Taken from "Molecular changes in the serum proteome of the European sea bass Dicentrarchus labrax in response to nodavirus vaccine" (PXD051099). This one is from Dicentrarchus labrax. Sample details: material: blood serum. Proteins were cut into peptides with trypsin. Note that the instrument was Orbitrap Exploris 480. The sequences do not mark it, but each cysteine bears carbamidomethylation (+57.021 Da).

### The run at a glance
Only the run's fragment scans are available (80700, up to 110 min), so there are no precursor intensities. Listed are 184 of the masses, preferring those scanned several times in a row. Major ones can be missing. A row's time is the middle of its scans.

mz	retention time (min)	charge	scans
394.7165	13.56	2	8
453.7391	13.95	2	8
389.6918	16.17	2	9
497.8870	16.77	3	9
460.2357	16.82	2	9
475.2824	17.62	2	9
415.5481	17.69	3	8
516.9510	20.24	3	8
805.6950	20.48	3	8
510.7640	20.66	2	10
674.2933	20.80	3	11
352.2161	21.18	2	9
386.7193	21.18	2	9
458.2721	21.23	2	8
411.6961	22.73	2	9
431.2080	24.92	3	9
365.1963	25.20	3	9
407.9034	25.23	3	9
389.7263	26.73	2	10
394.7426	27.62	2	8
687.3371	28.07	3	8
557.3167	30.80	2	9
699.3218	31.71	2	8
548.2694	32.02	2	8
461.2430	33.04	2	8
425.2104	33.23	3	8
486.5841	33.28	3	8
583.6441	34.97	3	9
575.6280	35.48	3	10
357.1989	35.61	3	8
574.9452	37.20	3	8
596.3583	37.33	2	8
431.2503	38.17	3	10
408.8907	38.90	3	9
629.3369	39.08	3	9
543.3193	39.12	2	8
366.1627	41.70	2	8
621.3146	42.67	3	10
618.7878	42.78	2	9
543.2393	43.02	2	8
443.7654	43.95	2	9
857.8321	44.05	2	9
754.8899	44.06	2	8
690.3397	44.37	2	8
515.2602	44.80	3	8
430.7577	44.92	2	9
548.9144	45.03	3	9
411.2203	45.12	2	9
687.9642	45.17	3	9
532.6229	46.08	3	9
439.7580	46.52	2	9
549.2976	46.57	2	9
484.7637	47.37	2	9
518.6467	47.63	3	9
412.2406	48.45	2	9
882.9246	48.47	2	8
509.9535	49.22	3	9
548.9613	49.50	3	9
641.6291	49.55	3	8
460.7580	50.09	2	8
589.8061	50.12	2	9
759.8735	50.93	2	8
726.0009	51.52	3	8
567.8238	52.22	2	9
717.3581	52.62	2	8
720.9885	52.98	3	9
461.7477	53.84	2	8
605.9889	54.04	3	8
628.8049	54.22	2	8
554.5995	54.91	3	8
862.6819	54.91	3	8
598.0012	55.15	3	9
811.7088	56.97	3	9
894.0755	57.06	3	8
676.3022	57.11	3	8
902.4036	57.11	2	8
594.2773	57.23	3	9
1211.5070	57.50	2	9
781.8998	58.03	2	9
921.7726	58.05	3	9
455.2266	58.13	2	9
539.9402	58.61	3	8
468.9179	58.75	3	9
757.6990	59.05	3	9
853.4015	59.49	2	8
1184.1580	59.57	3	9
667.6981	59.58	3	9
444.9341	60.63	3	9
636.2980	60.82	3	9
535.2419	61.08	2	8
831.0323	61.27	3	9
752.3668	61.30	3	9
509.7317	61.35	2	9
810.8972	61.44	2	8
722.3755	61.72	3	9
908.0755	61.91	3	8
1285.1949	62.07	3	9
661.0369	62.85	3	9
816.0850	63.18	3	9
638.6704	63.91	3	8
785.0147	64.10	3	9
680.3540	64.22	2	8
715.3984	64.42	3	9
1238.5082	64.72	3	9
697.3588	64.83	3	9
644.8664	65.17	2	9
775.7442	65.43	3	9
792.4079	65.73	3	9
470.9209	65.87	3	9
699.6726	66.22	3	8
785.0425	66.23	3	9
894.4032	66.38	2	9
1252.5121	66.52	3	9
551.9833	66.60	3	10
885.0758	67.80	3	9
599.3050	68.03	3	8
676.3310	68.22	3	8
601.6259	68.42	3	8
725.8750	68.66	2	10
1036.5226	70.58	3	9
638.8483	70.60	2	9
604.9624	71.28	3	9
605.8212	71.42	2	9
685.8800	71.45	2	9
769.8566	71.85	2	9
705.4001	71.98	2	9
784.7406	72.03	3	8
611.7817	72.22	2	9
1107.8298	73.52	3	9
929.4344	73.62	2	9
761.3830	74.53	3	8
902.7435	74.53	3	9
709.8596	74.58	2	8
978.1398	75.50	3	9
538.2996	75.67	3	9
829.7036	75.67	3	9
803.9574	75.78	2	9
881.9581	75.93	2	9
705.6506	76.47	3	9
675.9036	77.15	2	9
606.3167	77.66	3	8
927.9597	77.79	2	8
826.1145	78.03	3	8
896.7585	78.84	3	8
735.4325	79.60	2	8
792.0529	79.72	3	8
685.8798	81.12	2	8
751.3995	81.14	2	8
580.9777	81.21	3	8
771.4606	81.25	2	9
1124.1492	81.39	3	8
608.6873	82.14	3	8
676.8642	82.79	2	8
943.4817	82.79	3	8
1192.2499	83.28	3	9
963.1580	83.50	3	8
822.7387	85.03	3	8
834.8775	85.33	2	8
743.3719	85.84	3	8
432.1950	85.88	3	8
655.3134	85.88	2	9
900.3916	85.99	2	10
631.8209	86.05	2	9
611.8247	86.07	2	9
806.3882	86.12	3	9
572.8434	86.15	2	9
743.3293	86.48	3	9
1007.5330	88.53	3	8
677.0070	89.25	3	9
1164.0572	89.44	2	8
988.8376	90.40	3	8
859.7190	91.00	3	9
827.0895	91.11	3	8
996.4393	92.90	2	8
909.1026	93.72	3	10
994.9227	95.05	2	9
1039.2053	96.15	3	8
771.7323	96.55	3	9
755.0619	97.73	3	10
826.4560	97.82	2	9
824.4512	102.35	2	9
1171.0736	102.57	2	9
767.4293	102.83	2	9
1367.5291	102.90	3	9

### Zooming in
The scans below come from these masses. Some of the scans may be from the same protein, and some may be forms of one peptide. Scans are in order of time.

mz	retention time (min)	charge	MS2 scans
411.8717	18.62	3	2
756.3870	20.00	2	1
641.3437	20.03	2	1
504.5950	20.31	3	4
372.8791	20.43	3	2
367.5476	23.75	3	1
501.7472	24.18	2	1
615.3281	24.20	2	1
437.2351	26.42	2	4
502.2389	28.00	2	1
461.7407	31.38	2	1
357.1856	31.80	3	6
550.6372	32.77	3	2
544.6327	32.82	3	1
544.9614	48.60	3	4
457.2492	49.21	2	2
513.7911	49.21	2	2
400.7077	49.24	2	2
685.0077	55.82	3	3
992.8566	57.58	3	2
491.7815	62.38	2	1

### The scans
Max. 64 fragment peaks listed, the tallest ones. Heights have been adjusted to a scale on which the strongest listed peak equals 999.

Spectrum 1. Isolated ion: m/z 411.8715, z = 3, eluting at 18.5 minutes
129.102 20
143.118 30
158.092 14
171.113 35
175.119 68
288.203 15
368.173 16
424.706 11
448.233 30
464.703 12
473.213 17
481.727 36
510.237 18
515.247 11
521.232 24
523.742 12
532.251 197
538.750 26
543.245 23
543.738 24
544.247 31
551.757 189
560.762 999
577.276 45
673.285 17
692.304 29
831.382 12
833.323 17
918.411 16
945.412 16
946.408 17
Possible peptides:
#1 LGTNRDECIR - 99%
Fragment matches:
129.102 20 ?
143.118 30 a2
158.092 14 y1-NH3
171.113 35 b2
175.119 68 y1
288.203 15 y2
368.173 16 ?
424.706 11 y6++
448.233 30 y3
464.703 12 b8-H2O++
473.213 17 y7-NH3++
481.727 36 y7++
510.237 18 ?
515.247 11 ?
521.232 24 ?
523.742 12 y8-NH3++
532.251 197 y8++
538.750 26 ?
543.245 23 ?
543.738 24 ?
544.247 31 ?
551.757 189 y9-H2O++
560.762 999 y9++
577.276 45 y4
673.285 17 ?
692.304 29 y5
831.382 12 y6-NH3
833.323 17 ?
918.411 16 a8
945.412 16 y7-NH3
946.408 17 b8

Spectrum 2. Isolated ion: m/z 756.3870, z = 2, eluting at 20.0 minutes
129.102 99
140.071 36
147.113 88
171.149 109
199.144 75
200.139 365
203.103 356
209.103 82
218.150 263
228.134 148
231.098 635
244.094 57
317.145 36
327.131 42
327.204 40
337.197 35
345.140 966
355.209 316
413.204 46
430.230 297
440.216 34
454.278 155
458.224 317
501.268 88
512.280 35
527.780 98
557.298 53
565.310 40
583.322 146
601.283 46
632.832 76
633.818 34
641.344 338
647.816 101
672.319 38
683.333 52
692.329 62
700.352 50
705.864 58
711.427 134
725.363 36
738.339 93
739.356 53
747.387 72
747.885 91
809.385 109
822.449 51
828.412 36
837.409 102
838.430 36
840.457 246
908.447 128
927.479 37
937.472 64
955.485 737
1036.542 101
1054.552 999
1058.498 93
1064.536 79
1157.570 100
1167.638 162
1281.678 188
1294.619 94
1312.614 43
Possible peptides:
#1 TENIVDEKEVHAK - 99%
Fragment matches:
129.102 99 y1-H2O
140.071 36 ?
147.113 88 y1
171.149 109 ?
199.144 75 ?
200.139 365 y2-H2O
203.103 356 a2
209.103 82 internal HA
218.150 263 y2
228.134 148 internal NI
231.098 635 b2
244.094 57 internal EN
317.145 36 a3
327.131 42 b3-H2O
327.204 40 internal NIV
337.197 35 y3-H2O
345.140 966 b3
355.209 316 y3
413.204 46 ?
430.230 297 a4
440.216 34 b4-H2O
454.278 155 y4
458.224 317 b4
501.268 88 ?
512.280 35 ?
527.780 98 y9++
557.298 53 b5
565.310 40 y5-H2O
583.322 146 y5
601.283 46 ?
632.832 76 y11-NH3++
633.818 34 ?
641.344 338 y11++
647.816 101 b11++
672.319 38 b6
683.333 52 b12++
692.329 62 ?
700.352 50 ?
705.864 58 y12++
711.427 134 ?
725.363 36 ?
738.339 93 ?
739.356 53 ?
747.387 72 p-H2O++
747.885 91 p-H2O++ M+1
809.385 109 ?
822.449 51 y7-H2O
828.412 36 ?
837.409 102 ?
838.430 36 ?
840.457 246 y7
908.447 128 ?
927.479 37 ?
937.472 64 y8-H2O
955.485 737 y8
1036.542 101 y9-H2O
1054.552 999 y9
1058.498 93 b9
1064.536 79 ?
1157.570 100 b10
1167.638 162 y10
1281.678 188 y11
1294.619 94 b11
1312.614 43 ?

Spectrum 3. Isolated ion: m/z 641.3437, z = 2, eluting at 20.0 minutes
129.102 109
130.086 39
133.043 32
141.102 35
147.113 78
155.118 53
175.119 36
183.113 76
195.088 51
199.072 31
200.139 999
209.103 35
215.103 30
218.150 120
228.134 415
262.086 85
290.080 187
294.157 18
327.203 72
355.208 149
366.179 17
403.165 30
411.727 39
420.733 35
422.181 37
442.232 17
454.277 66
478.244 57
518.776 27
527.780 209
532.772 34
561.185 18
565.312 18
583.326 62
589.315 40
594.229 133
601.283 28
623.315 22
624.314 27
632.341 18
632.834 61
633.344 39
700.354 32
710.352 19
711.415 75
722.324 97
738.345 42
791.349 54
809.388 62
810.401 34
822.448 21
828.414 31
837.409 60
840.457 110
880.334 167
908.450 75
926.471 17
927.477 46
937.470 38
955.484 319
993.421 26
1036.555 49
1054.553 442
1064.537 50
Relative to scan 2, this peptide measures about 230.09 Da lighter. Shared peaks include that scan's y2, y3, y4, y5, y7, y8, y9 and y9++. Moved by the same mass: scan 2's b4 to 228.134 (b2 here), b5 to 327.203 (b3 here), b6 to 442.232 (b4 here), b9 to 828.414 (b7 here), b10 to 927.477 (b8 here).
Possible peptides:
#1 NIVDEKEVHAK - 99%
Fragment matches:
129.102 109 y1-H2O
130.086 39 y1-NH3
133.043 32 ?
141.102 35 ?
147.113 78 y1
155.118 53 ?
175.119 36 ?
183.113 76 ?
195.088 51 ?
199.072 31 ?
200.139 999 a2
209.103 35 internal HA
215.103 30 internal VD
218.150 120 y2
228.134 415 b2
262.086 85 ?
290.080 187 ?
294.157 18 ?
327.203 72 b3
355.208 149 y3
366.179 17 internal EVH
403.165 30 ?
411.727 39 y7-H2O++
420.733 35 y7++
422.181 37 ?
442.232 17 b4
454.277 66 y4
478.244 57 y8++
518.776 27 y9-H2O++
527.780 209 y9++
532.772 34 b9++
561.185 18 ?
565.312 18 y5-H2O
583.326 62 y5
589.315 40 ?
594.229 133 ?
601.283 28 ?
623.315 22 ?
624.314 27 ?
632.341 18 p-H2O++
632.834 61 p-NH3++
633.344 39 ?
700.354 32 ?
710.352 19 ?
711.415 75 y6
722.324 97 ?
738.345 42 ?
791.349 54 ?
809.388 62 ?
810.401 34 b7-H2O
822.448 21 y7-H2O
828.414 31 b7
837.409 60 ?
840.457 110 y7
880.334 167 ?
908.450 75 ?
926.471 17 ?
927.477 46 b8
937.470 38 y8-H2O
955.484 319 y8
993.421 26 ?
1036.555 49 ?
1054.553 442 y9
1064.537 50 b9

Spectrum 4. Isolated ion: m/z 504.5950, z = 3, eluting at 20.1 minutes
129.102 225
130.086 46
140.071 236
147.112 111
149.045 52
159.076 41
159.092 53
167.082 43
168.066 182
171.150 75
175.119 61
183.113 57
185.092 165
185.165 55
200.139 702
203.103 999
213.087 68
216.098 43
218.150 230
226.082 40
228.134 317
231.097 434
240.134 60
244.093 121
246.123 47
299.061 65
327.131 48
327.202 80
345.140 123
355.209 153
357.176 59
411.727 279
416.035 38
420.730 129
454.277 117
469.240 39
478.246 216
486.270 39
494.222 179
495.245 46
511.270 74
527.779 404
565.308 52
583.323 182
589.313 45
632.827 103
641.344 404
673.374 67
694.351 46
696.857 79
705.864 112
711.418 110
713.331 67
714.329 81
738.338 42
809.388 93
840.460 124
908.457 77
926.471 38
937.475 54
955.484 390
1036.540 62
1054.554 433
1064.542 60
The same neutral mass as scan 2, in a different charge state and at about the same time. Shared peaks include scan 2's y4, y5, y7, y8, y9, y9++, y11++ and y12++.
Possible peptides:
#1 TENIVDEKEVHAK - 99%
Fragment matches:
129.102 225 y1-H2O
130.086 46 y1-NH3
140.071 236 ?
147.112 111 y1
149.045 52 ?
159.076 41 ?
159.092 53 ?
167.082 43 ?
168.066 182 ?
171.150 75 ?
175.119 61 ?
183.113 57 ?
185.092 165 ?
185.165 55 ?
200.139 702 y2-H2O
203.103 999 a2
213.087 68 b2-H2O
216.098 43 internal EN-CO
218.150 230 y2
226.082 40 internal EN-H2O
228.134 317 internal NI
231.097 434 b2
240.134 60 ?
244.093 121 internal EN
246.123 47 ?
299.061 65 ?
327.131 48 b3-H2O
327.202 80 internal NIV
345.140 123 b3
355.209 153 y3
357.176 59 internal ENI
411.727 279 y7-H2O++
416.035 38 ?
420.730 129 y7++
454.277 117 y4
469.240 39 y8-H2O++
478.246 216 y8++
486.270 39 ?
494.222 179 ?
495.245 46 ?
511.270 74 ?
527.779 404 y9++
565.308 52 y5-H2O
583.323 182 y5
589.313 45 ?
632.827 103 y11-NH3++
641.344 404 y11++
673.374 67 ?
694.351 46 ?
696.857 79 y12-H2O++
705.864 112 y12++
711.418 110 y6
713.331 67 ?
714.329 81 ?
738.338 42 ?
809.388 93 ?
840.460 124 y7
908.457 77 ?
926.471 38 ?
937.475 54 y8-H2O
955.484 390 y8
1036.540 62 y9-H2O
1054.554 433 y9
1064.542 60 ?

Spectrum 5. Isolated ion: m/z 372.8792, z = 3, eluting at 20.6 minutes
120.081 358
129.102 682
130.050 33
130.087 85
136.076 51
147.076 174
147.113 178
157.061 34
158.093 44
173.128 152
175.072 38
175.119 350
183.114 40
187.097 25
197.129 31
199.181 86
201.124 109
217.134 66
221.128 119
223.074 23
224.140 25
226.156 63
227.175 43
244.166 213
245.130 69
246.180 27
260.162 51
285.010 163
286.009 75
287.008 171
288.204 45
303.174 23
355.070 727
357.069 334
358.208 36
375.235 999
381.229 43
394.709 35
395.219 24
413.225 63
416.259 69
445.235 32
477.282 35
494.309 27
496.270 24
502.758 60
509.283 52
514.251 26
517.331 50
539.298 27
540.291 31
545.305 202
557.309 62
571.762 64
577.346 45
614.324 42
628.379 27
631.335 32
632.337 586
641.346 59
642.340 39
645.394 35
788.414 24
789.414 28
Possible peptides:
#1 VKTFM[+15.9949]IHPK - 99%
Fragment matches:
120.081 358 imm(F)
129.102 682 y1-H2O
130.050 33 ?
130.087 85 y1-NH3
136.076 51 ?
147.076 174 ?
147.113 178 y1
157.061 34 ?
158.093 44 ?
173.128 152 ?
175.072 38 ?
175.119 350 ?
183.114 40 ?
187.097 25 ?
197.129 31 ?
199.181 86 ?
201.124 109 ?
217.134 66 ?
221.128 119 ?
223.074 23 ?
224.140 25 ?
226.156 63 y2-H2O
227.175 43 ?
244.166 213 y2
245.130 69 ?
246.180 27 ?
260.162 51 ?
285.010 163 ?
286.009 75 ?
287.008 171 ?
288.204 45 ?
303.174 23 ?
355.070 727 ?
357.069 334 ?
358.208 36 ?
375.235 999 ?
381.229 43 y3
394.709 35 y6++
395.219 24 ?
413.225 63 ?
416.259 69 ?
445.235 32 y7++
477.282 35 y4-NH3
494.309 27 y4
496.270 24 ?
502.758 60 ?
509.283 52 y8++
514.251 26 ?
517.331 50 ?
539.298 27 ?
540.291 31 ?
545.305 202 ?
557.309 62 ?
571.762 64 ?
577.346 45 y5-CH4SO
614.324 42 ?
628.379 27 ?
631.335 32 ?
632.337 586 ?
641.346 59 y5
642.340 39 ?
645.394 35 ?
788.414 24 y6
789.414 28 ?

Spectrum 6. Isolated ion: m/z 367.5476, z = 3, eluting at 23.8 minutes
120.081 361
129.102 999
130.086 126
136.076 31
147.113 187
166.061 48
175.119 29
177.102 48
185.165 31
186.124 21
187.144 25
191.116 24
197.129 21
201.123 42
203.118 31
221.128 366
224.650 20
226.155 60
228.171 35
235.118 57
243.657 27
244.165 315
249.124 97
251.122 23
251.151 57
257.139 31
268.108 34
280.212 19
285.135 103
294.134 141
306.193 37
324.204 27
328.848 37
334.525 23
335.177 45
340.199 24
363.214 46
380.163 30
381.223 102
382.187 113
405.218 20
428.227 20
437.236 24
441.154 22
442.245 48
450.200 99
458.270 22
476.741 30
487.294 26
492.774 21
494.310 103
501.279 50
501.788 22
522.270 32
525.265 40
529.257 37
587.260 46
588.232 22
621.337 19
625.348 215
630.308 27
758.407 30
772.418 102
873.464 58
Relative to scan 5, the neutral mass is about 15.99 Da lighter. The peaks in common include that scan's y1, y2, y3 and y4. Shifted by that mass, divided by the ion's charge: scan 5's y5 to 625.348, y6 to 772.418, y7++ to 437.236, y8++ to 501.279.
Possible peptides:
#1 VKTFMIHPK - 99%
Fragment matches:
120.081 361 imm(F)
129.102 999 y1-H2O
130.086 126 y1-NH3
136.076 31 ?
147.113 187 y1
166.061 48 ?
175.119 29 ?
177.102 48 ?
185.165 31 ?
186.124 21 ?
187.144 25 ?
191.116 24 y3++
197.129 21 ?
201.123 42 ?
203.118 31 ?
221.128 366 ?
224.650 20 ?
226.155 60 y2-H2O
228.171 35 b2
235.118 57 ?
243.657 27 ?
244.165 315 y2
249.124 97 ?
251.122 23 ?
251.151 57 ?
257.139 31 ?
268.108 34 ?
280.212 19 ?
285.135 103 ?
294.134 141 ?
306.193 37 ?
324.204 27 ?
328.848 37 ?
334.525 23 y8+++
335.177 45 ?
340.199 24 ?
363.214 46 y3-H2O
380.163 30 internal TFM
381.223 102 y3
382.187 113 internal MIH
405.218 20 ?
428.227 20 y7-H2O++
437.236 24 y7++
441.154 22 ?
442.245 48 ?
450.200 99 ?
458.270 22 b4-H2O
476.741 30 ?
487.294 26 ?
492.774 21 y8-NH3++
494.310 103 y4
501.279 50 y8++
501.788 22 ?
522.270 32 ?
525.265 40 ?
529.257 37 internal FMIH
587.260 46 ?
588.232 22 ?
621.337 19 ?
625.348 215 y5
630.308 27 ?
758.407 30 ?
772.418 102 y6
873.464 58 y7

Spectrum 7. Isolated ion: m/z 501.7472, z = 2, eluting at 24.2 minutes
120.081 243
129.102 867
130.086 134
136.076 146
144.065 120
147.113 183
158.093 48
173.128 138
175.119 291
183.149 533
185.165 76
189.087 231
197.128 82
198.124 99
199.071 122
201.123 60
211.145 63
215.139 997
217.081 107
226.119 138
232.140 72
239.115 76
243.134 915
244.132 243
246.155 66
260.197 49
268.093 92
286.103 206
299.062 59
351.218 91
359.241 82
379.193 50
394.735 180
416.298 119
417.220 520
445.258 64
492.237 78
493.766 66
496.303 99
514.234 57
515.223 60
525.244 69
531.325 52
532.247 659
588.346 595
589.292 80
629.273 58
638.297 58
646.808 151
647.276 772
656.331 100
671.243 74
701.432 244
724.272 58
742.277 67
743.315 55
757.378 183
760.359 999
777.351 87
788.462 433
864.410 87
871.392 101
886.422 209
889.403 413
Possible peptides:
#1 IEIDDGQGR - 99%
Fragment matches:
120.081 243 ?
129.102 867 ?
130.086 134 ?
136.076 146 ?
144.065 120 ?
147.113 183 ?
158.093 48 y1-NH3
173.128 138 ?
175.119 291 y1
183.149 533 ?
185.165 76 ?
189.087 231 ?
197.128 82 ?
198.124 99 ?
199.071 122 ?
201.123 60 ?
211.145 63 ?
215.139 997 a2
217.081 107 ?
226.119 138 ?
232.140 72 y2
239.115 76 ?
243.134 915 b2
244.132 243 ?
246.155 66 ?
260.197 49 ?
268.093 92 ?
286.103 206 ?
299.062 59 ?
351.218 91 ?
359.241 82 ?
379.193 50 ?
394.735 180 ?
416.298 119 ?
417.220 520 y4
445.258 64 ?
492.237 78 ?
493.766 66 ?
496.303 99 ?
514.234 57 y5-H2O
515.223 60 y5-NH3
525.244 69 ?
531.325 52 ?
532.247 659 y5
588.346 595 ?
589.292 80 ?
629.273 58 ?
638.297 58 ?
646.808 151 ?
647.276 772 y6
656.331 100 ?
671.243 74 ?
701.432 244 ?
724.272 58 ?
742.277 67 ?
743.315 55 ?
757.378 183 ?
760.359 999 y7
777.351 87 ?
788.462 433 ?
864.410 87 ?
871.392 101 y8-H2O
886.422 209 ?
889.403 413 y8

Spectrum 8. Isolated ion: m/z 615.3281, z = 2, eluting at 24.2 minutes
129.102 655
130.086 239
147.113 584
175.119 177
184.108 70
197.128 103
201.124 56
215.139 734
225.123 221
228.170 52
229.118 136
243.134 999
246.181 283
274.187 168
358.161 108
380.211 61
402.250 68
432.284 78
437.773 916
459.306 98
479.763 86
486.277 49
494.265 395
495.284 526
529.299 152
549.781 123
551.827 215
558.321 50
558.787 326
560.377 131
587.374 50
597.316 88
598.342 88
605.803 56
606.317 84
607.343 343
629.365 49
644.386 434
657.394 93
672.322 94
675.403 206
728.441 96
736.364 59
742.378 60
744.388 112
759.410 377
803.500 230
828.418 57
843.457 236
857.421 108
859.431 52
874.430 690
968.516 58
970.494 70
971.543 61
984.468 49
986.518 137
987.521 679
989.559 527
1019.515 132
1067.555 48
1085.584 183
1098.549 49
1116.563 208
Compared with scan 7, the neutral mass is about 227.16 Da heavier. Shared peaks include that scan's b2. Shifted by that mass: that scan's y2 to 459.306 (y4 here), y4 to 644.386 (y6 here), y5 to 759.410 (y7 here), y6 to 874.430 (y8 here), y7 to 987.521 (y9 here).
Possible peptides:
#1 IEIDDGQGRVK - 99%
Fragment matches:
129.102 655 y1-H2O
130.086 239 y1-NH3
147.113 584 y1
175.119 177 ?
184.108 70 ?
197.128 103 ?
201.124 56 internal ID-CO
215.139 734 a2
225.123 221 b2-H2O
228.170 52 y2-H2O
229.118 136 internal ID
243.134 999 b2
246.181 283 y2
274.187 168 ?
358.161 108 internal EID
380.211 61 y7++
402.250 68 ?
432.284 78 ?
437.773 916 ?
459.306 98 y4
479.763 86 ?
486.277 49 ?
494.265 395 y9++
495.284 526 ?
529.299 152 ?
549.781 123 y10-H2O++
551.827 215 ?
558.321 50 ?
558.787 326 y10++
560.377 131 ?
587.374 50 ?
597.316 88 ?
598.342 88 ?
605.803 56 ?
606.317 84 p-H2O++
607.343 343 ?
629.365 49 ?
644.386 434 y6
657.394 93 ?
672.322 94 ?
675.403 206 ?
728.441 96 ?
736.364 59 ?
742.378 60 y7-NH3
744.388 112 ?
759.410 377 y7
803.500 230 ?
828.418 57 ?
843.457 236 ?
857.421 108 ?
859.431 52 ?
874.430 690 y8
968.516 58 ?
970.494 70 y9-NH3
971.543 61 ?
984.468 49 b9
986.518 137 ?
987.521 679 y9
989.559 527 ?
1019.515 132 ?
1067.555 48 ?
1085.584 183 ?
1098.549 49 y10-H2O
1116.563 208 y10

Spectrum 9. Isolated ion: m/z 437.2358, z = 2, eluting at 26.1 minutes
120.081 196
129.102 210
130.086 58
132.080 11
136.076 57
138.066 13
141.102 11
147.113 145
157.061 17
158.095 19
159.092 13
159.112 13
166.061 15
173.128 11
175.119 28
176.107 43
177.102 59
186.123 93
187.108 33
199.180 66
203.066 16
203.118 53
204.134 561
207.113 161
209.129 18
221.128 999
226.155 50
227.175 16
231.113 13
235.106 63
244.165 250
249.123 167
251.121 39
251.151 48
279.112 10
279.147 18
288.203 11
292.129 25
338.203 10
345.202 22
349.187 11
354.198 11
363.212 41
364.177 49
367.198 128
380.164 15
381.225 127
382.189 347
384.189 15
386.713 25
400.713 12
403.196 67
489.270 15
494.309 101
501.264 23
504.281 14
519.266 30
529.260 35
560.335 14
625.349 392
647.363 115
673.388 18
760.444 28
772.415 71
Relative to scan 6, this peptide measures about 227.16 Da lighter. The peaks in common include that scan's y1, y2, y3, y4, y5 and y6.
Possible peptides:
#1 TFMIHPK - 99%
Fragment matches:
120.081 196 imm(F)
129.102 210 y1-H2O
130.086 58 y1-NH3
132.080 11 ?
136.076 57 ?
138.066 13 ?
141.102 11 ?
147.113 145 y1
157.061 17 ?
158.095 19 ?
159.092 13 ?
159.112 13 ?
166.061 15 ?
173.128 11 ?
175.119 28 ?
176.107 43 ?
177.102 59 ?
186.123 93 ?
187.108 33 ?
199.180 66 ?
203.066 16 ?
203.118 53 ?
204.134 561 ?
207.113 161 ?
209.129 18 ?
221.128 999 a2
226.155 50 y2-H2O
227.175 16 ?
231.113 13 b2-H2O
235.106 63 ?
244.165 250 y2
249.123 167 b2
251.121 39 ?
251.151 48 internal IH
279.112 10 ?
279.147 18 ?
288.203 11 ?
292.129 25 ?
338.203 10 ?
345.202 22 ?
349.187 11 ?
354.198 11 ?
363.212 41 y3-H2O
364.177 49 ?
367.198 128 ?
380.164 15 b3
381.225 127 y3
382.189 347 internal MIH
384.189 15 ?
386.713 25 y6++
400.713 12 ?
403.196 67 ?
489.270 15 ?
494.309 101 y4
501.264 23 ?
504.281 14 ?
519.266 30 ?
529.260 35 internal FMIH
560.335 14 ?
625.349 392 y5
647.363 115 ?
673.388 18 ?
760.444 28 ?
772.415 71 y6

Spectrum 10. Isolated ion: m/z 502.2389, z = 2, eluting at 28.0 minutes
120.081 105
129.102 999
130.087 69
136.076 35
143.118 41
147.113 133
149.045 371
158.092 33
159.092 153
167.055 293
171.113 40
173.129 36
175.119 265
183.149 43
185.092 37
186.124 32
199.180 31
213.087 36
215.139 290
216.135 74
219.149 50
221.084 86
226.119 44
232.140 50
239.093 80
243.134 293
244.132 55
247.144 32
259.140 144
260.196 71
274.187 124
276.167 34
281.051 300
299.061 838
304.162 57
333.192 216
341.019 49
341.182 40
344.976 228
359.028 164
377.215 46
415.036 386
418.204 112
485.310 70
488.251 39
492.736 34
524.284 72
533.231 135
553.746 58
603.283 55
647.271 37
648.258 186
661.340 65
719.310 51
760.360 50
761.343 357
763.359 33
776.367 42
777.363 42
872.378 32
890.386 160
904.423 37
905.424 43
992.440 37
Against scan 7, the neutral mass is about 0.98 Da heavier. Shared peaks include scan 7's b2, y1 and y2. Moved by the same mass: scan 7's y4 to 418.204, y5 to 533.231, y6 to 648.258, y7 to 761.343, y8 to 890.386.
Possible peptides:
#1 IEIDDGQ[+0.9840]GR - 98%
Fragment matches:
120.081 105 ?
129.102 999 ?
130.087 69 ?
136.076 35 ?
143.118 41 ?
147.113 133 ?
149.045 371 ?
158.092 33 y1-NH3
159.092 153 ?
167.055 293 ?
171.113 40 ?
173.129 36 ?
175.119 265 y1
183.149 43 ?
185.092 37 ?
186.124 32 ?
199.180 31 ?
213.087 36 ?
215.139 290 a2
216.135 74 ?
219.149 50 ?
221.084 86 ?
226.119 44 ?
232.140 50 y2
239.093 80 ?
243.134 293 b2
244.132 55 ?
247.144 32 ?
259.140 144 ?
260.196 71 ?
274.187 124 ?
276.167 34 ?
281.051 300 ?
299.061 838 ?
304.162 57 ?
333.192 216 ?
341.019 49 ?
341.182 40 ?
344.976 228 ?
359.028 164 ?
377.215 46 ?
415.036 386 ?
418.204 112 y4
485.310 70 ?
488.251 39 ?
492.736 34 ?
524.284 72 ?
533.231 135 y5
553.746 58 ?
603.283 55 ?
647.271 37 ?
648.258 186 y6
661.340 65 ?
719.310 51 ?
760.360 50 ?
761.343 357 y7
763.359 33 ?
776.367 42 ?
777.363 42 ?
872.378 32 y8-H2O
890.386 160 y8
904.423 37 ?
905.424 43 ?
992.440 37 ?

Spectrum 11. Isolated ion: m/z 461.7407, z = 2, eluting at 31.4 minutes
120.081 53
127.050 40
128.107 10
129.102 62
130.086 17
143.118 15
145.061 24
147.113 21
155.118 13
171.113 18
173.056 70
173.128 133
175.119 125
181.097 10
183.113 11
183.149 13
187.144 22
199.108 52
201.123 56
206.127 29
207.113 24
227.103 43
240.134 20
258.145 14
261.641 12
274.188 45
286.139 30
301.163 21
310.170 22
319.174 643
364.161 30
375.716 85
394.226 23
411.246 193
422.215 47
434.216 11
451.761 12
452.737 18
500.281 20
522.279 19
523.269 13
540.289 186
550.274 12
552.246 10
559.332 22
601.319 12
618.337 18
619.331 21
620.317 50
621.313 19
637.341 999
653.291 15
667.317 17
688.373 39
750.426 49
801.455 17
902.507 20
Possible peptides:
#1 GDLPEHVR - 99%
Fragment matches:
120.081 53 ?
127.050 40 ?
128.107 10 ?
129.102 62 ?
130.086 17 ?
143.118 15 ?
145.061 24 a2
147.113 21 ?
155.118 13 ?
171.113 18 ?
173.056 70 b2
173.128 133 ?
175.119 125 y1
181.097 10 ?
183.113 11 ?
183.149 13 ?
187.144 22 ?
199.108 52 internal PE-CO
201.123 56 ?
206.127 29 ?
207.113 24 ?
227.103 43 internal PE
240.134 20 ?
258.145 14 a3
261.641 12 y4-H2O++
274.188 45 y2
286.139 30 b3
301.163 21 ?
310.170 22 y5-H2O++
319.174 643 y5++
364.161 30 internal PEH
375.716 85 y6++
394.226 23 ?
411.246 193 y3
422.215 47 ?
434.216 11 ?
451.761 12 ?
452.737 18 p-H2O++
500.281 20 ?
522.279 19 y4-H2O
523.269 13 ?
540.289 186 y4
550.274 12 ?
552.246 10 ?
559.332 22 ?
601.319 12 ?
618.337 18 ?
619.331 21 y5-H2O
620.317 50 y5-NH3
621.313 19 ?
637.341 999 y5
653.291 15 ?
667.317 17 ?
688.373 39 ?
750.426 49 y6
801.455 17 ?
902.507 20 ?

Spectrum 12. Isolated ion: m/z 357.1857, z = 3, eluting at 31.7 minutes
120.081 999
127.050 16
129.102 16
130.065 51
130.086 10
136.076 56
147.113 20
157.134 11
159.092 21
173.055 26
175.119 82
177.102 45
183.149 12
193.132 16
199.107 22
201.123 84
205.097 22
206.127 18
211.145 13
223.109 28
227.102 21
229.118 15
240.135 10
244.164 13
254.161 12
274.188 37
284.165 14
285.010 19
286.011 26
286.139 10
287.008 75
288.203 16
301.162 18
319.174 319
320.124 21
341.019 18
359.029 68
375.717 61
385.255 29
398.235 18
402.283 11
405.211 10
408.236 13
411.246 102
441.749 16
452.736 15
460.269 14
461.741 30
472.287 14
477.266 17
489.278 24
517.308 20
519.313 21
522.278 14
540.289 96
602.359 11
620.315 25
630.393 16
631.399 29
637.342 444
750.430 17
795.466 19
Relative to scan 11, the neutral mass is about 147.07 Da heavier. The peaks in common include scan 11's y1, y2, y3, y4, y5, y5++, y6 and y6++. Moved by the same mass: that scan's b2 to 320.124 (b3 here).
Possible peptides:
#1 FGDLPEHVR - 99%
Fragment matches:
120.081 999 imm(F)
127.050 16 ?
129.102 16 ?
130.065 51 ?
130.086 10 ?
136.076 56 ?
147.113 20 ?
157.134 11 ?
159.092 21 ?
173.055 26 internal GD
175.119 82 y1
177.102 45 a2
183.149 12 internal LP-CO
193.132 16 ?
199.107 22 internal PE-CO
201.123 84 internal DL-CO
205.097 22 b2
206.127 18 y3++
211.145 13 internal LP
223.109 28 ?
227.102 21 internal PE
229.118 15 internal DL
240.135 10 ?
244.164 13 ?
254.161 12 ?
274.188 37 y2
284.165 14 ?
285.010 19 ?
286.011 26 ?
286.139 10 internal GDL
287.008 75 ?
288.203 16 ?
301.162 18 ?
319.174 319 y5++
320.124 21 b3
341.019 18 ?
359.029 68 ?
375.717 61 y6++
385.255 29 ?
398.235 18 ?
402.283 11 ?
405.211 10 ?
408.236 13 ?
411.246 102 y3
441.749 16 ?
452.736 15 y8-H2O++
460.269 14 ?
461.741 30 y8++
472.287 14 ?
477.266 17 ?
489.278 24 ?
517.308 20 ?
519.313 21 ?
522.278 14 y4-H2O
540.289 96 y4
602.359 11 ?
620.315 25 y5-NH3
630.393 16 ?
631.399 29 ?
637.342 444 y5
750.430 17 y6
795.466 19 ?

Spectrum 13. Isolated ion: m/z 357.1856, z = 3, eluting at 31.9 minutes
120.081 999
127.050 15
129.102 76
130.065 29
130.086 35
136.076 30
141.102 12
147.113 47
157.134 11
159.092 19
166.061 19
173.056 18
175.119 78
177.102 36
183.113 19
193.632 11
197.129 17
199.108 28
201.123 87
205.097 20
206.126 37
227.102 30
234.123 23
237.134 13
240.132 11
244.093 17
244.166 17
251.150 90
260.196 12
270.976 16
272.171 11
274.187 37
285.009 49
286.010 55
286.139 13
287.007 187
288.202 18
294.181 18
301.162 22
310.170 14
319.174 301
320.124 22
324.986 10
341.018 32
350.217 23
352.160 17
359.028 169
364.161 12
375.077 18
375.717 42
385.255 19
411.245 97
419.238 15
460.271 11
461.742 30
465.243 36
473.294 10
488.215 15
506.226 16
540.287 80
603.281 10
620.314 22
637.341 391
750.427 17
The same precursor as scan 12 and at about the same time. Shared peaks include that scan's y3, y3++, y4, y5, y5++, y6, y6++ and y8++.
Possible peptides:
#1 FGDLPEHVR - 99%
Fragment matches:
120.081 999 imm(F)
127.050 15 ?
129.102 76 ?
130.065 29 ?
130.086 35 ?
136.076 30 ?
141.102 12 ?
147.113 47 ?
157.134 11 ?
159.092 19 ?
166.061 19 ?
173.056 18 internal GD
175.119 78 y1
177.102 36 a2
183.113 19 ?
193.632 11 ?
197.129 17 ?
199.108 28 internal PE-CO
201.123 87 ?
205.097 20 b2
206.126 37 y3++
227.102 30 internal PE
234.123 23 ?
237.134 13 internal HV
240.132 11 ?
244.093 17 ?
244.166 17 ?
251.150 90 ?
260.196 12 ?
270.976 16 ?
272.171 11 ?
274.187 37 y2
285.009 49 ?
286.010 55 ?
286.139 13 internal GDL
287.007 187 ?
288.202 18 ?
294.181 18 ?
301.162 22 ?
310.170 14 y5-H2O++
319.174 301 y5++
320.124 22 b3
324.986 10 ?
341.018 32 ?
350.217 23 ?
352.160 17 ?
359.028 169 ?
364.161 12 internal PEH
375.077 18 ?
375.717 42 y6++
385.255 19 ?
411.245 97 y3
419.238 15 ?
460.271 11 ?
461.742 30 y8++
465.243 36 ?
473.294 10 ?
488.215 15 ?
506.226 16 ?
540.287 80 y4
603.281 10 ?
620.314 22 y5-NH3
637.341 391 y5
750.427 17 y6

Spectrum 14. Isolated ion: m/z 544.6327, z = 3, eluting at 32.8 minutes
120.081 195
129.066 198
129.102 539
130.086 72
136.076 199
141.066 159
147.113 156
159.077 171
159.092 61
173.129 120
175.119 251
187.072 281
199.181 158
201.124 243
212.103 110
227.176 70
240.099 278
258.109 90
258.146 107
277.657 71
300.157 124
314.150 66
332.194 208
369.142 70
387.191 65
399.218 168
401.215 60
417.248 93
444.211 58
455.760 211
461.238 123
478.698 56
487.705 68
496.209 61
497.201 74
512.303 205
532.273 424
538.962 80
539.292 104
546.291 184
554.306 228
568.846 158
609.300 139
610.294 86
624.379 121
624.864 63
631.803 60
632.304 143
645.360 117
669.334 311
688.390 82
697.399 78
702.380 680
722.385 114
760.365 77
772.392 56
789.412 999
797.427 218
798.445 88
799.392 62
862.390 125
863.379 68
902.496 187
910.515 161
Possible peptides:
#1 QQE[-18.0106]QLLLKDHLER - 50%
#2 none of these - 50%
Fragment matches:
120.081 195 ?
129.066 198 ?
129.102 539 ?
130.086 72 ?
136.076 199 ?
141.066 159 ?
147.113 156 ?
159.077 171 ?
159.092 61 ?
173.129 120 ?
175.119 251 y1
187.072 281 ?
199.181 158 ?
201.124 243 ?
212.103 110 ?
227.176 70 ?
240.099 278 b2-NH3
258.109 90 ?
258.146 107 ?
277.657 71 y4++
300.157 124 ?
314.150 66 ?
332.194 208 ?
369.142 70 ?
387.191 65 ?
399.218 168 y6++
401.215 60 ?
417.248 93 y3
444.211 58 ?
455.760 211 y7++
461.238 123 ?
478.698 56 ?
487.705 68 ?
496.209 61 ?
497.201 74 ?
512.303 205 y8++
532.273 424 ?
538.962 80 p-NH3+++
539.292 104 p-NH3+++ M+1
546.291 184 ?
554.306 228 y4
568.846 158 y9++
609.300 139 b5
610.294 86 ?
624.379 121 ?
624.864 63 ?
631.803 60 ?
632.304 143 ?
645.360 117 ?
669.334 311 y5
688.390 82 y11++
697.399 78 ?
702.380 680 ?
722.385 114 b6
760.365 77 ?
772.392 56 ?
789.412 999 ?
797.427 218 y6
798.445 88 ?
799.392 62 ?
862.390 125 ?
863.379 68 ?
902.496 187 ?
910.515 161 y7

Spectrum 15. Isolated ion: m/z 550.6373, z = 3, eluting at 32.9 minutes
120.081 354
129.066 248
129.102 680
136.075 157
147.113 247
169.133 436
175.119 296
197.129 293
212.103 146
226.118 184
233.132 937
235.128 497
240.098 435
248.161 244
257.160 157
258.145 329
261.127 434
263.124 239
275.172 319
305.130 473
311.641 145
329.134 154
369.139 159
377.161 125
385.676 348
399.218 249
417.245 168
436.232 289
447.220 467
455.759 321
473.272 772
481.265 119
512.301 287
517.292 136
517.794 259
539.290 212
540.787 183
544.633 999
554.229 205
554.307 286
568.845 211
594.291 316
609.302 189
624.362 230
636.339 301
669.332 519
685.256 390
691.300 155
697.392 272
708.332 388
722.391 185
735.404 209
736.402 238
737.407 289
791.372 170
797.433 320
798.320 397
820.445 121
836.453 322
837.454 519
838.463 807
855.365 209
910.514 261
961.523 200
Possible peptides:
#1 QQEQLLLKDHLER - 99%
Fragment matches:
120.081 354 ?
129.066 248 ?
129.102 680 ?
136.075 157 ?
147.113 247 ?
169.133 436 ?
175.119 296 y1
197.129 293 ?
212.103 146 ?
226.118 184 ?
233.132 937 ?
235.128 497 ?
240.098 435 b2-NH3
248.161 244 ?
257.160 157 ?
258.145 329 ?
261.127 434 ?
263.124 239 ?
275.172 319 ?
305.130 473 ?
311.641 145 ?
329.134 154 ?
369.139 159 b3-NH3
377.161 125 ?
385.676 348 ?
399.218 249 y6++
417.245 168 y3
436.232 289 ?
447.220 467 ?
455.759 321 y7++
473.272 772 ?
481.265 119 ?
512.301 287 y8++
517.292 136 ?
517.794 259 ?
539.290 212 ?
540.787 183 ?
544.633 999 p-H2O+++
554.229 205 ?
554.307 286 y4
568.845 211 y9++
594.291 316 ?
609.302 189 b5-H2O
624.362 230 y10-NH3++
636.339 301 ?
669.332 519 y5
685.256 390 ?
691.300 155 ?
697.392 272 y11++
708.332 388 ?
722.391 185 b6-H2O
735.404 209 ?
736.402 238 ?
737.407 289 ?
791.372 170 ?
797.433 320 y6
798.320 397 ?
820.445 121 ?
836.453 322 b7-NH3
837.454 519 ?
838.463 807 ?
855.365 209 ?
910.514 261 y7
961.523 200 ?
Likely also present: ANAHCMLM[+15.9949]NFGDQK (3+), giving y1 147.113, y2 275.172, y4 447.220, y5 594.291, b6 685.256, y6 708.332, y7 855.365

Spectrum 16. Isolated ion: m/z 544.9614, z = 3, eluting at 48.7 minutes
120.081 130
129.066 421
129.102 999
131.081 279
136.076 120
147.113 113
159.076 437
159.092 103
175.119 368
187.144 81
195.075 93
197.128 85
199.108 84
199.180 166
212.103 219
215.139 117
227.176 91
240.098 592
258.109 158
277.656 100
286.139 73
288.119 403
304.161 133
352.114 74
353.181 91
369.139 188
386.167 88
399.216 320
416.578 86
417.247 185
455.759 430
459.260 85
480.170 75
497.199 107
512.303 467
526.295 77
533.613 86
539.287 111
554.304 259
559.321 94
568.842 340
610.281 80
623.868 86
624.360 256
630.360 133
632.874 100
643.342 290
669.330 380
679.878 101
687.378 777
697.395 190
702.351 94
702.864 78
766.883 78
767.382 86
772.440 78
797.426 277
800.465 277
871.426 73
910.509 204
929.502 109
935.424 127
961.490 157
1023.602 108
Relative to scan 15, this peptide measures about 17.03 Da lighter. Recurring here: scan 15's y5, y6, y6++, y7, y7++, y8++, y9++ and y11++.
Possible peptides:
#1 [-17.0265]-QQEQLLLKDHLER - 99%
Fragment matches:
120.081 130 ?
129.066 421 ?
129.102 999 ?
131.081 279 ?
136.076 120 ?
147.113 113 ?
159.076 437 ?
159.092 103 ?
175.119 368 y1
187.144 81 ?
195.075 93 ?
197.128 85 ?
199.108 84 ?
199.180 166 internal LL-CO
212.103 219 a2
215.139 117 ?
227.176 91 internal LL
240.098 592 b2
258.109 158 internal QE
277.656 100 y4++
286.139 73 ?
288.119 403 ?
304.161 133 y2
352.114 74 b3-NH3
353.181 91 ?
369.139 188 b3
386.167 88 internal QEQ
399.216 320 y6++
416.578 86 ?
417.247 185 y3
455.759 430 y7++
459.260 85 ?
480.170 75 b4-NH3
497.199 107 b4
512.303 467 y8++
526.295 77 ?
533.613 86 ?
539.287 111 p-NH3+++
554.304 259 y4
559.321 94 ?
568.842 340 y9++
610.281 80 b5
623.868 86 y10-H2O++
624.360 256 y10-NH3++
630.360 133 ?
632.874 100 y10++
643.342 290 ?
669.330 380 y5
679.878 101 ?
687.378 777 ?
697.395 190 y11++
702.351 94 ?
702.864 78 ?
766.883 78 ?
767.382 86 ?
772.440 78 ?
797.426 277 y6
800.465 277 ?
871.426 73 ?
910.509 204 y7
929.502 109 ?
935.424 127 ?
961.490 157 ?
1023.602 108 y8
Likely also present: SAEIGAEALAR (2+), giving b2 159.076, b3 288.119, y5 559.321, y6 630.360, y7 687.378, y8 800.465, y9 929.502

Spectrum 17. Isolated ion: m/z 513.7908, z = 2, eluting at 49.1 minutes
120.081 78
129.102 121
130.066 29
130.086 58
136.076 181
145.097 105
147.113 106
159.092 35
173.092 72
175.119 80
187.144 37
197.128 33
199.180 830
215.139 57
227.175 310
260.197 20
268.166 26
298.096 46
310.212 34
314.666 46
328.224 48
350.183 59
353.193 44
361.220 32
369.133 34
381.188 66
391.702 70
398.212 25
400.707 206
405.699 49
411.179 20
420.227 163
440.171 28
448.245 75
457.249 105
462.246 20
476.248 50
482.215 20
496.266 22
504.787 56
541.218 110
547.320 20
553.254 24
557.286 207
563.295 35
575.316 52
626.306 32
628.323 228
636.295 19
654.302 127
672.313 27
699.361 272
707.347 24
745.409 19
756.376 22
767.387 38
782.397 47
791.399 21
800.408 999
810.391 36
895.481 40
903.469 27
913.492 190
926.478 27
Possible peptides:
#1 ILTAAHCLK - 99%
Fragment matches:
120.081 78 ?
129.102 121 y1-H2O
130.066 29 ?
130.086 58 y1-NH3
136.076 181 ?
145.097 105 internal TA-CO
147.113 106 y1
159.092 35 ?
173.092 72 internal TA
175.119 80 ?
187.144 37 internal LT-CO
197.128 33 internal LT-H2O
199.180 830 a2
215.139 57 internal LT
227.175 310 b2
260.197 20 y2
268.166 26 ?
298.096 46 internal HC
310.212 34 b3-H2O
314.666 46 y5++
328.224 48 b3
350.183 59 y6++
353.193 44 ?
361.220 32 ?
369.133 34 internal AHC
381.188 66 internal TAAH
391.702 70 y7-H2O++
398.212 25 ?
400.707 206 y7++
405.699 49 ?
411.179 20 internal HCL
420.227 163 y3
440.171 28 internal AAHC
448.245 75 y8-H2O++
457.249 105 y8++
462.246 20 ?
476.248 50 ?
482.215 20 internal AHCL
496.266 22 ?
504.787 56 p-H2O++
541.218 110 ?
547.320 20 ?
553.254 24 ?
557.286 207 y4
563.295 35 ?
575.316 52 ?
626.306 32 ?
628.323 228 y5
636.295 19 ?
654.302 127 ?
672.313 27 ?
699.361 272 y6
707.347 24 ?
745.409 19 ?
756.376 22 ?
767.387 38 b7
782.397 47 y7-H2O
791.399 21 ?
800.408 999 y7
810.391 36 ?
895.481 40 y8-H2O
903.469 27 ?
913.492 190 y8
926.478 27 ?

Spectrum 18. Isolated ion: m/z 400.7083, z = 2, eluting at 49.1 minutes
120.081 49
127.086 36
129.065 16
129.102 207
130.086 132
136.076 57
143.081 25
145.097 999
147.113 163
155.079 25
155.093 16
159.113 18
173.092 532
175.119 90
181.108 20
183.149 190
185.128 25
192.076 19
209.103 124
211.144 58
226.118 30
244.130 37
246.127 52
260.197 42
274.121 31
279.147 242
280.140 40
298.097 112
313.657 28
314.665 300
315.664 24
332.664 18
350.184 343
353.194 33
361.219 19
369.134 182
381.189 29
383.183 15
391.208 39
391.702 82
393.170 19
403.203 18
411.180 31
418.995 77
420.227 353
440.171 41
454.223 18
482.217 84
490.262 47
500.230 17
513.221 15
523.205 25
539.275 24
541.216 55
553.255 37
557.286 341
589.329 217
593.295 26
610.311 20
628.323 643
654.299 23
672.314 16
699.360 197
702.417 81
Against scan 17, this peptide measures about 226.16 Da lighter. Shared peaks include that scan's y1, y2, y3, y4, y5, y5++, y6 and y6++. Moved by the same mass: scan 17's b7 to 541.216 (b5 here).
Possible peptides:
#1 TAAHCLK - 98%
Fragment matches:
120.081 49 ?
127.086 36 ?
129.065 16 ?
129.102 207 y1-H2O
130.086 132 y1-NH3
136.076 57 ?
143.081 25 internal AA
145.097 999 a2
147.113 163 y1
155.079 25 b2-H2O
155.093 16 ?
159.113 18 ?
173.092 532 b2
175.119 90 ?
181.108 20 internal AH-CO
183.149 190 ?
185.128 25 ?
192.076 19 ?
209.103 124 internal AH
211.144 58 ?
226.118 30 b3-H2O
244.130 37 b3
246.127 52 internal CL-CO
260.197 42 y2
274.121 31 internal CL
279.147 242 y4++
280.140 40 internal AAH
298.097 112 internal HC
313.657 28 ?
314.665 300 y5++
315.664 24 ?
332.664 18 ?
350.184 343 y6++
353.194 33 a4
361.219 19 ?
369.134 182 internal AHC
381.189 29 b4
383.183 15 ?
391.208 39 ?
391.702 82 p-H2O++
393.170 19 ?
403.203 18 y3-NH3
411.180 31 internal HCL
418.995 77 ?
420.227 353 y3
440.171 41 internal AAHC
454.223 18 ?
482.217 84 internal AHCL
490.262 47 ?
500.230 17 ?
513.221 15 a5
523.205 25 b5-H2O
539.275 24 y4-H2O
541.216 55 b5
553.255 37 ?
557.286 341 y4
589.329 217 ?
593.295 26 ?
610.311 20 ?
628.323 643 y5
654.299 23 b6
672.314 16 ?
699.360 197 y6
702.417 81 ?

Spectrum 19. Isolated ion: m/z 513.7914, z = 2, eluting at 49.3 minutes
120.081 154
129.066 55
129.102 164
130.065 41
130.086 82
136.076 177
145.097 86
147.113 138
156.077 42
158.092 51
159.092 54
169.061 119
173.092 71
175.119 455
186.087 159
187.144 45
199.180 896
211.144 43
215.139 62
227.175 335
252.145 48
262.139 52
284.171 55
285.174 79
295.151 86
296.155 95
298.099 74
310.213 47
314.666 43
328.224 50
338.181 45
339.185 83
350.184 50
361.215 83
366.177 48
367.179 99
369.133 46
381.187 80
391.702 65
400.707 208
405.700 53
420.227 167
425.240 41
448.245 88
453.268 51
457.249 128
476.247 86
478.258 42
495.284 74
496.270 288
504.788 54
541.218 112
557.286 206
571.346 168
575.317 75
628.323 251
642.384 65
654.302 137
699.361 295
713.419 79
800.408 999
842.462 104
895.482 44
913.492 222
Same precursor as scan 17 and at about the same time. The peaks in common include that scan's y5, y5++, y6, y6++, y7, y7++, y8 and y8++.
Possible peptides:
#1 ILTAAHCLK - 99%
Fragment matches:
120.081 154 ?
129.066 55 ?
129.102 164 y1-H2O
130.065 41 ?
130.086 82 y1-NH3
136.076 177 ?
145.097 86 internal TA-CO
147.113 138 y1
156.077 42 ?
158.092 51 ?
159.092 54 ?
169.061 119 ?
173.092 71 internal TA
175.119 455 ?
186.087 159 ?
187.144 45 internal LT-CO
199.180 896 a2
211.144 43 ?
215.139 62 internal LT
227.175 335 b2
252.145 48 ?
262.139 52 ?
284.171 55 ?
285.174 79 ?
295.151 86 ?
296.155 95 ?
298.099 74 internal HC
310.213 47 b3-H2O
314.666 43 y5++
328.224 50 b3
338.181 45 ?
339.185 83 ?
350.184 50 y6++
361.215 83 ?
366.177 48 ?
367.179 99 ?
369.133 46 internal AHC
381.187 80 internal TAAH
391.702 65 y7-H2O++
400.707 208 y7++
405.700 53 ?
420.227 167 y3
425.240 41 ?
448.245 88 y8-H2O++
453.268 51 ?
457.249 128 y8++
476.247 86 ?
478.258 42 ?
495.284 74 ?
496.270 288 ?
504.788 54 p-H2O++
541.218 112 ?
557.286 206 y4
571.346 168 ?
575.317 75 ?
628.323 251 y5
642.384 65 ?
654.302 137 ?
699.361 295 y6
713.419 79 ?
800.408 999 y7
842.462 104 ?
895.482 44 y8-H2O
913.492 222 y8

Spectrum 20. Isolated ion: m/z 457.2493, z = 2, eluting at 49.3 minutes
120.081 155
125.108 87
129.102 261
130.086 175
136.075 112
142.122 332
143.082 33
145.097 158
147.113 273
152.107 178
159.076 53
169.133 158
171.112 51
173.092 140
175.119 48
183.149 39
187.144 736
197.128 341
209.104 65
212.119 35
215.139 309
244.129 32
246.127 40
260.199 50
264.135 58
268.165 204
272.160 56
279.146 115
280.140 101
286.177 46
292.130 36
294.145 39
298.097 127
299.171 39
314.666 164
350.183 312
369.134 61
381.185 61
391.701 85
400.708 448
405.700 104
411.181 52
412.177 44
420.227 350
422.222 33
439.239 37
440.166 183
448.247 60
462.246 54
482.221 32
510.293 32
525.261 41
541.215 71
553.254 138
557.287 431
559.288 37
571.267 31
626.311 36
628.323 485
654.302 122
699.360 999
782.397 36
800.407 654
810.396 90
Compared with scan 18, this peptide measures about 113.08 Da heavier. The peaks in common include scan 18's y2, y3, y4, y4++, y5, y5++, y6 and y6++. Shifted by that mass: that scan's b2 to 286.177 (b3 here), b5 to 654.302 (b6 here).
Possible peptides:
#1 LTAAHCLK - 98%
Fragment matches:
120.081 155 ?
125.108 87 ?
129.102 261 y1-H2O
130.086 175 y1-NH3
136.075 112 ?
142.122 332 ?
143.082 33 internal AA
145.097 158 internal TA-CO
147.113 273 y1
152.107 178 ?
159.076 53 ?
169.133 158 ?
171.112 51 ?
173.092 140 internal TA
175.119 48 ?
183.149 39 ?
187.144 736 a2
197.128 341 b2-H2O
209.104 65 internal AH
212.119 35 ?
215.139 309 b2
244.129 32 internal TAA
246.127 40 ?
260.199 50 y2
264.135 58 ?
268.165 204 b3-H2O
272.160 56 ?
279.146 115 y4++
280.140 101 internal AAH
286.177 46 b3
292.130 36 ?
294.145 39 ?
298.097 127 internal HC
299.171 39 ?
314.666 164 y5++
350.183 312 y6++
369.134 61 internal AHC
381.185 61 internal TAAH
391.701 85 y7-H2O++
400.708 448 y7++
405.700 104 ?
411.181 52 internal HCL
412.177 44 ?
420.227 350 y3
422.222 33 ?
439.239 37 ?
440.166 183 ?
448.247 60 p-H2O++
462.246 54 ?
482.221 32 internal AHCL
510.293 32 ?
525.261 41 ?
541.215 71 ?
553.254 138 ?
557.287 431 y4
559.288 37 ?
571.267 31 ?
626.311 36 a6
628.323 485 y5
654.302 122 b6
699.360 999 y6
782.397 36 y7-H2O
800.407 654 y7
810.396 90 ?

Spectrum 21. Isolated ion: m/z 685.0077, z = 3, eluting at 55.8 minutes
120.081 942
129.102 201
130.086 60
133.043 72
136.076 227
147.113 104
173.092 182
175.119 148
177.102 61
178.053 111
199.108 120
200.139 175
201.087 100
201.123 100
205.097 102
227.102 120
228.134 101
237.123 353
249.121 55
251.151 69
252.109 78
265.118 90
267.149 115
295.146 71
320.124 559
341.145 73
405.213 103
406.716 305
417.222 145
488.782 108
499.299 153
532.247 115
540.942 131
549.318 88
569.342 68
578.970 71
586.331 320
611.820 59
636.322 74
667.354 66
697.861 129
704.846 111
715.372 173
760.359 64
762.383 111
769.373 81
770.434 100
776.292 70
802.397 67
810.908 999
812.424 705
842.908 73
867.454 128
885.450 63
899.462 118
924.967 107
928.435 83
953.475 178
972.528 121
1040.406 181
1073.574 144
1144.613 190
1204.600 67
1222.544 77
Compared with scan 12, the neutral mass is about 983.47 Da heavier. Recurring here: scan 12's b2, b3 and y1. Moved by the same mass, divided by the ion's charge: that scan's y3++ to 697.861 (y12++ here), y5++ to 810.908 (y14++ here), y6++ to 867.454 (y15++ here), y8++ to 953.475 (y17++ here).
Possible peptides:
#1 FGDLPEHVRIEIDDGQGR - 99%
Fragment matches:
120.081 942 imm(F)
129.102 201 ?
130.086 60 ?
133.043 72 ?
136.076 227 ?
147.113 104 ?
173.092 182 ?
175.119 148 y1
177.102 61 a2
178.053 111 ?
199.108 120 ?
200.139 175 ?
201.087 100 ?
201.123 100 ?
205.097 102 b2
227.102 120 ?
228.134 101 ?
237.123 353 ?
249.121 55 ?
251.151 69 ?
252.109 78 ?
265.118 90 ?
267.149 115 ?
295.146 71 ?
320.124 559 b3
341.145 73 ?
405.213 103 ?
406.716 305 ?
417.222 145 y4
488.782 108 ?
499.299 153 ?
532.247 115 y5
540.942 131 ?
549.318 88 ?
569.342 68 ?
578.970 71 ?
586.331 320 ?
611.820 59 ?
636.322 74 ?
667.354 66 ?
697.861 129 y12++
704.846 111 ?
715.372 173 ?
760.359 64 y7
762.383 111 y13++
769.373 81 ?
770.434 100 ?
776.292 70 ?
802.397 67 y14-NH3++
810.908 999 y14++
812.424 705 ?
842.908 73 ?
867.454 128 y15++
885.450 63 ?
899.462 118 ?
924.967 107 y16++
928.435 83 ?
953.475 178 y17++
972.528 121 ?
1040.406 181 ?
1073.574 144 ?
1144.613 190 ?
1204.600 67 ?
1222.544 77 ?

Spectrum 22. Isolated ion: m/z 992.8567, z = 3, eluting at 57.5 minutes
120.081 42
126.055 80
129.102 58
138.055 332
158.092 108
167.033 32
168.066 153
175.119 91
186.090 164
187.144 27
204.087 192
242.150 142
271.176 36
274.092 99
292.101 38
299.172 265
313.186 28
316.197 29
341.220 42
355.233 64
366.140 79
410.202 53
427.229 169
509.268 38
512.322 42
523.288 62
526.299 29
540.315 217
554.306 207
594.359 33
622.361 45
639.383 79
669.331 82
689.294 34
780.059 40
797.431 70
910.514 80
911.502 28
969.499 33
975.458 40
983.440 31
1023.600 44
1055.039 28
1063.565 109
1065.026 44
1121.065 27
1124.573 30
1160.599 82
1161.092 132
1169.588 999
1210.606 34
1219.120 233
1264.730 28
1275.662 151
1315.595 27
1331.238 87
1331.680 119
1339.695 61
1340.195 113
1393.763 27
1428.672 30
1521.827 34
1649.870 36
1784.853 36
Against scan 15, this peptide measures about 1326.66 Da heavier. Recurring here: scan 15's y1, y4, y5, y6 and y7.
Possible peptides:
#1 NALQLVPDSTCKQQEQLLLKDHLER - 99%
Fragment matches:
120.081 42 ?
126.055 80 ?
129.102 58 ?
138.055 332 ?
158.092 108 a2
167.033 32 ?
168.066 153 ?
175.119 91 y1
186.090 164 b2
187.144 27 ?
204.087 192 ?
242.150 142 internal LQ
271.176 36 a3
274.092 99 ?
292.101 38 ?
299.172 265 b3
313.186 28 internal ALQ
316.197 29 ?
341.220 42 internal QLV
355.233 64 internal LQL
366.140 79 ?
410.202 53 b4-NH3
427.229 169 b4
509.268 38 ?
512.322 42 a5
523.288 62 b5-NH3
526.299 29 ?
540.315 217 b5
554.306 207 y4
594.359 33 ?
622.361 45 b6-NH3
639.383 79 b6
669.331 82 y5
689.294 34 internal PDSTCK
780.059 40 ?
797.431 70 y6
910.514 80 y7
911.502 28 ?
969.499 33 y15++
975.458 40 ?
983.440 31 ?
1023.600 44 y8
1055.039 28 y17-NH3++
1063.565 109 y17++
1065.026 44 ?
1121.065 27 y18++
1124.573 30 ?
1160.599 82 y19-H2O++
1161.092 132 y19-NH3++
1169.588 999 y19++
1210.606 34 y20-NH3++
1219.120 233 y20++
1264.730 28 y10
1275.662 151 y21++
1315.595 27 ?
1331.238 87 ?
1331.680 119 ?
1339.695 61 y22++
1340.195 113 y22++ M+1
1393.763 27 y11
1428.672 30 ?
1521.827 34 y12
1649.870 36 y13
1784.853 36 ?

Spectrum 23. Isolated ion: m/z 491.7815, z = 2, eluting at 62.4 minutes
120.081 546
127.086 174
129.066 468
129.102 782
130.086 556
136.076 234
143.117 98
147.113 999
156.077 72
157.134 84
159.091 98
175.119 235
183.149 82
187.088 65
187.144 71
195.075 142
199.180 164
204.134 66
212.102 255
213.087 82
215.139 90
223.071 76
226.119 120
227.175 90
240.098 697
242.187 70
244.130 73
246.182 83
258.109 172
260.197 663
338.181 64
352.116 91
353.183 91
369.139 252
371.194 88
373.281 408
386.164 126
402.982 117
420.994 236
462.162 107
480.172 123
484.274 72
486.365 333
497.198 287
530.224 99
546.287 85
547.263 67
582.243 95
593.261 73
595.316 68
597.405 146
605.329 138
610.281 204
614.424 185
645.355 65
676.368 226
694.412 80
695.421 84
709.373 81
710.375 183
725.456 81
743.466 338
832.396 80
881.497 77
Compared with scan 16, the neutral mass is about 650.31 Da lighter. Shared peaks include that scan's b2, b3, b4 and b5. Shifted by that mass: that scan's y6 to 147.113 (y1 here), y7 to 260.197 (y2 here), y8 to 373.281 (y3 here).
Possible peptides:
#1 [-17.0265]-QQEQLLLK - 99%
Fragment matches:
120.081 546 ?
127.086 174 ?
129.066 468 ?
129.102 782 y1-H2O
130.086 556 y1-NH3
136.076 234 ?
143.117 98 ?
147.113 999 y1
156.077 72 ?
157.134 84 ?
159.091 98 ?
175.119 235 ?
183.149 82 ?
187.088 65 ?
187.144 71 ?
195.075 142 ?
199.180 164 internal LL-CO
204.134 66 ?
212.102 255 a2
213.087 82 ?
215.139 90 ?
223.071 76 b2-NH3
226.119 120 ?
227.175 90 internal LL
240.098 697 b2
242.187 70 y2-H2O
244.130 73 ?
246.182 83 ?
258.109 172 internal QE
260.197 663 y2
338.181 64 ?
352.116 91 b3-NH3
353.183 91 internal EQL-H2O
369.139 252 b3
371.194 88 internal EQL
373.281 408 y3
386.164 126 internal QEQ
402.982 117 ?
420.994 236 ?
462.162 107 ?
480.172 123 b4-NH3
484.274 72 internal EQLL
486.365 333 y4
497.198 287 b4
530.224 99 ?
546.287 85 ?
547.263 67 ?
582.243 95 ?
593.261 73 b5-NH3
595.316 68 ?
597.405 146 ?
605.329 138 ?
610.281 204 b5
614.424 185 y5
645.355 65 ?
676.368 226 ?
694.412 80 ?
695.421 84 ?
709.373 81 ?
710.375 183 ?
725.456 81 y6-H2O
743.466 338 y6
832.396 80 ?
881.497 77 ?

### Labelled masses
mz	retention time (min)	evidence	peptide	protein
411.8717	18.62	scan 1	LGTNRDECIR	C3/C5 convertase (A0A8C4EH92)
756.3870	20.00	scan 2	TENIVDEKEVHAK	C3/C5 convertase (A0A8C4EH92)
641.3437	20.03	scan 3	NIVDEKEVHAK	C3/C5 convertase (A0A8C4EH92)
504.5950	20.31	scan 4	TENIVDEKEVHAK	C3/C5 convertase (A0A8C4EH92)
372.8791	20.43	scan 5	VKTFM[+15.9949]IHPK	C3/C5 convertase (A0A8C4EH92)
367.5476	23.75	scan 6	VKTFMIHPK	C3/C5 convertase (A0A8C4EH92)
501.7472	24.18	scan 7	IEIDDGQGR	C3/C5 convertase (A0A8C4EH92)
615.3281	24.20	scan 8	IEIDDGQGRVK	C3/C5 convertase (A0A8C4EH92)
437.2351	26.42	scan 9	TFMIHPK	C3/C5 convertase (A0A8C4EH92)
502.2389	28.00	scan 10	IEIDDGQ[+0.9840]GR	C3/C5 convertase (A0A8C4EH92)
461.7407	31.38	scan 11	GDLPEHVR	C3/C5 convertase (A0A8C4EH92)
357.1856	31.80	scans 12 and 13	FGDLPEHVR	C3/C5 convertase (A0A8C4EH92)
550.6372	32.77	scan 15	QQEQLLLKDHLER	C3/C5 convertase (A0A8C4EH92)
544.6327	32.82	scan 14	QQE[-18.0106]QLLLKDHLER (uncertain)	C3/C5 convertase (A0A8C4EH92), if the peptide is right
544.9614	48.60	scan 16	[-17.0265]-QQEQLLLKDHLER	C3/C5 convertase (A0A8C4EH92)
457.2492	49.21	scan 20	LTAAHCLK	C3/C5 convertase (A0A8C4EH92)
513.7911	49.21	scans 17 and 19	ILTAAHCLK	C3/C5 convertase (A0A8C4EH92)
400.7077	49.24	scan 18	TAAHCLK	C3/C5 convertase (A0A8C4EH92)
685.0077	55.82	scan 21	FGDLPEHVRIEIDDGQGR	C3/C5 convertase (A0A8C4EH92)
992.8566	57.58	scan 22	NALQLVPDSTCKQQEQLLLKDHLER	C3/C5 convertase (A0A8C4EH92)
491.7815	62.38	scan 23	[-17.0265]-QQEQLLLK	C3/C5 convertase (A0A8C4EH92)

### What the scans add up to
- Scans 1, 2, 3, 4, 5, 6, 7, 8, 9, 10, 11, 12, 13, 15, 16, 17, 18, 19, 20, 21, 22 and 23: 16 peptides of C3/C5 convertase (LOC127363596, A0A8C4EH92). These scans cover residues 525-553, 555-563, 610-634 and 641-663 of its 775 residues. Scan 14 may belong here too.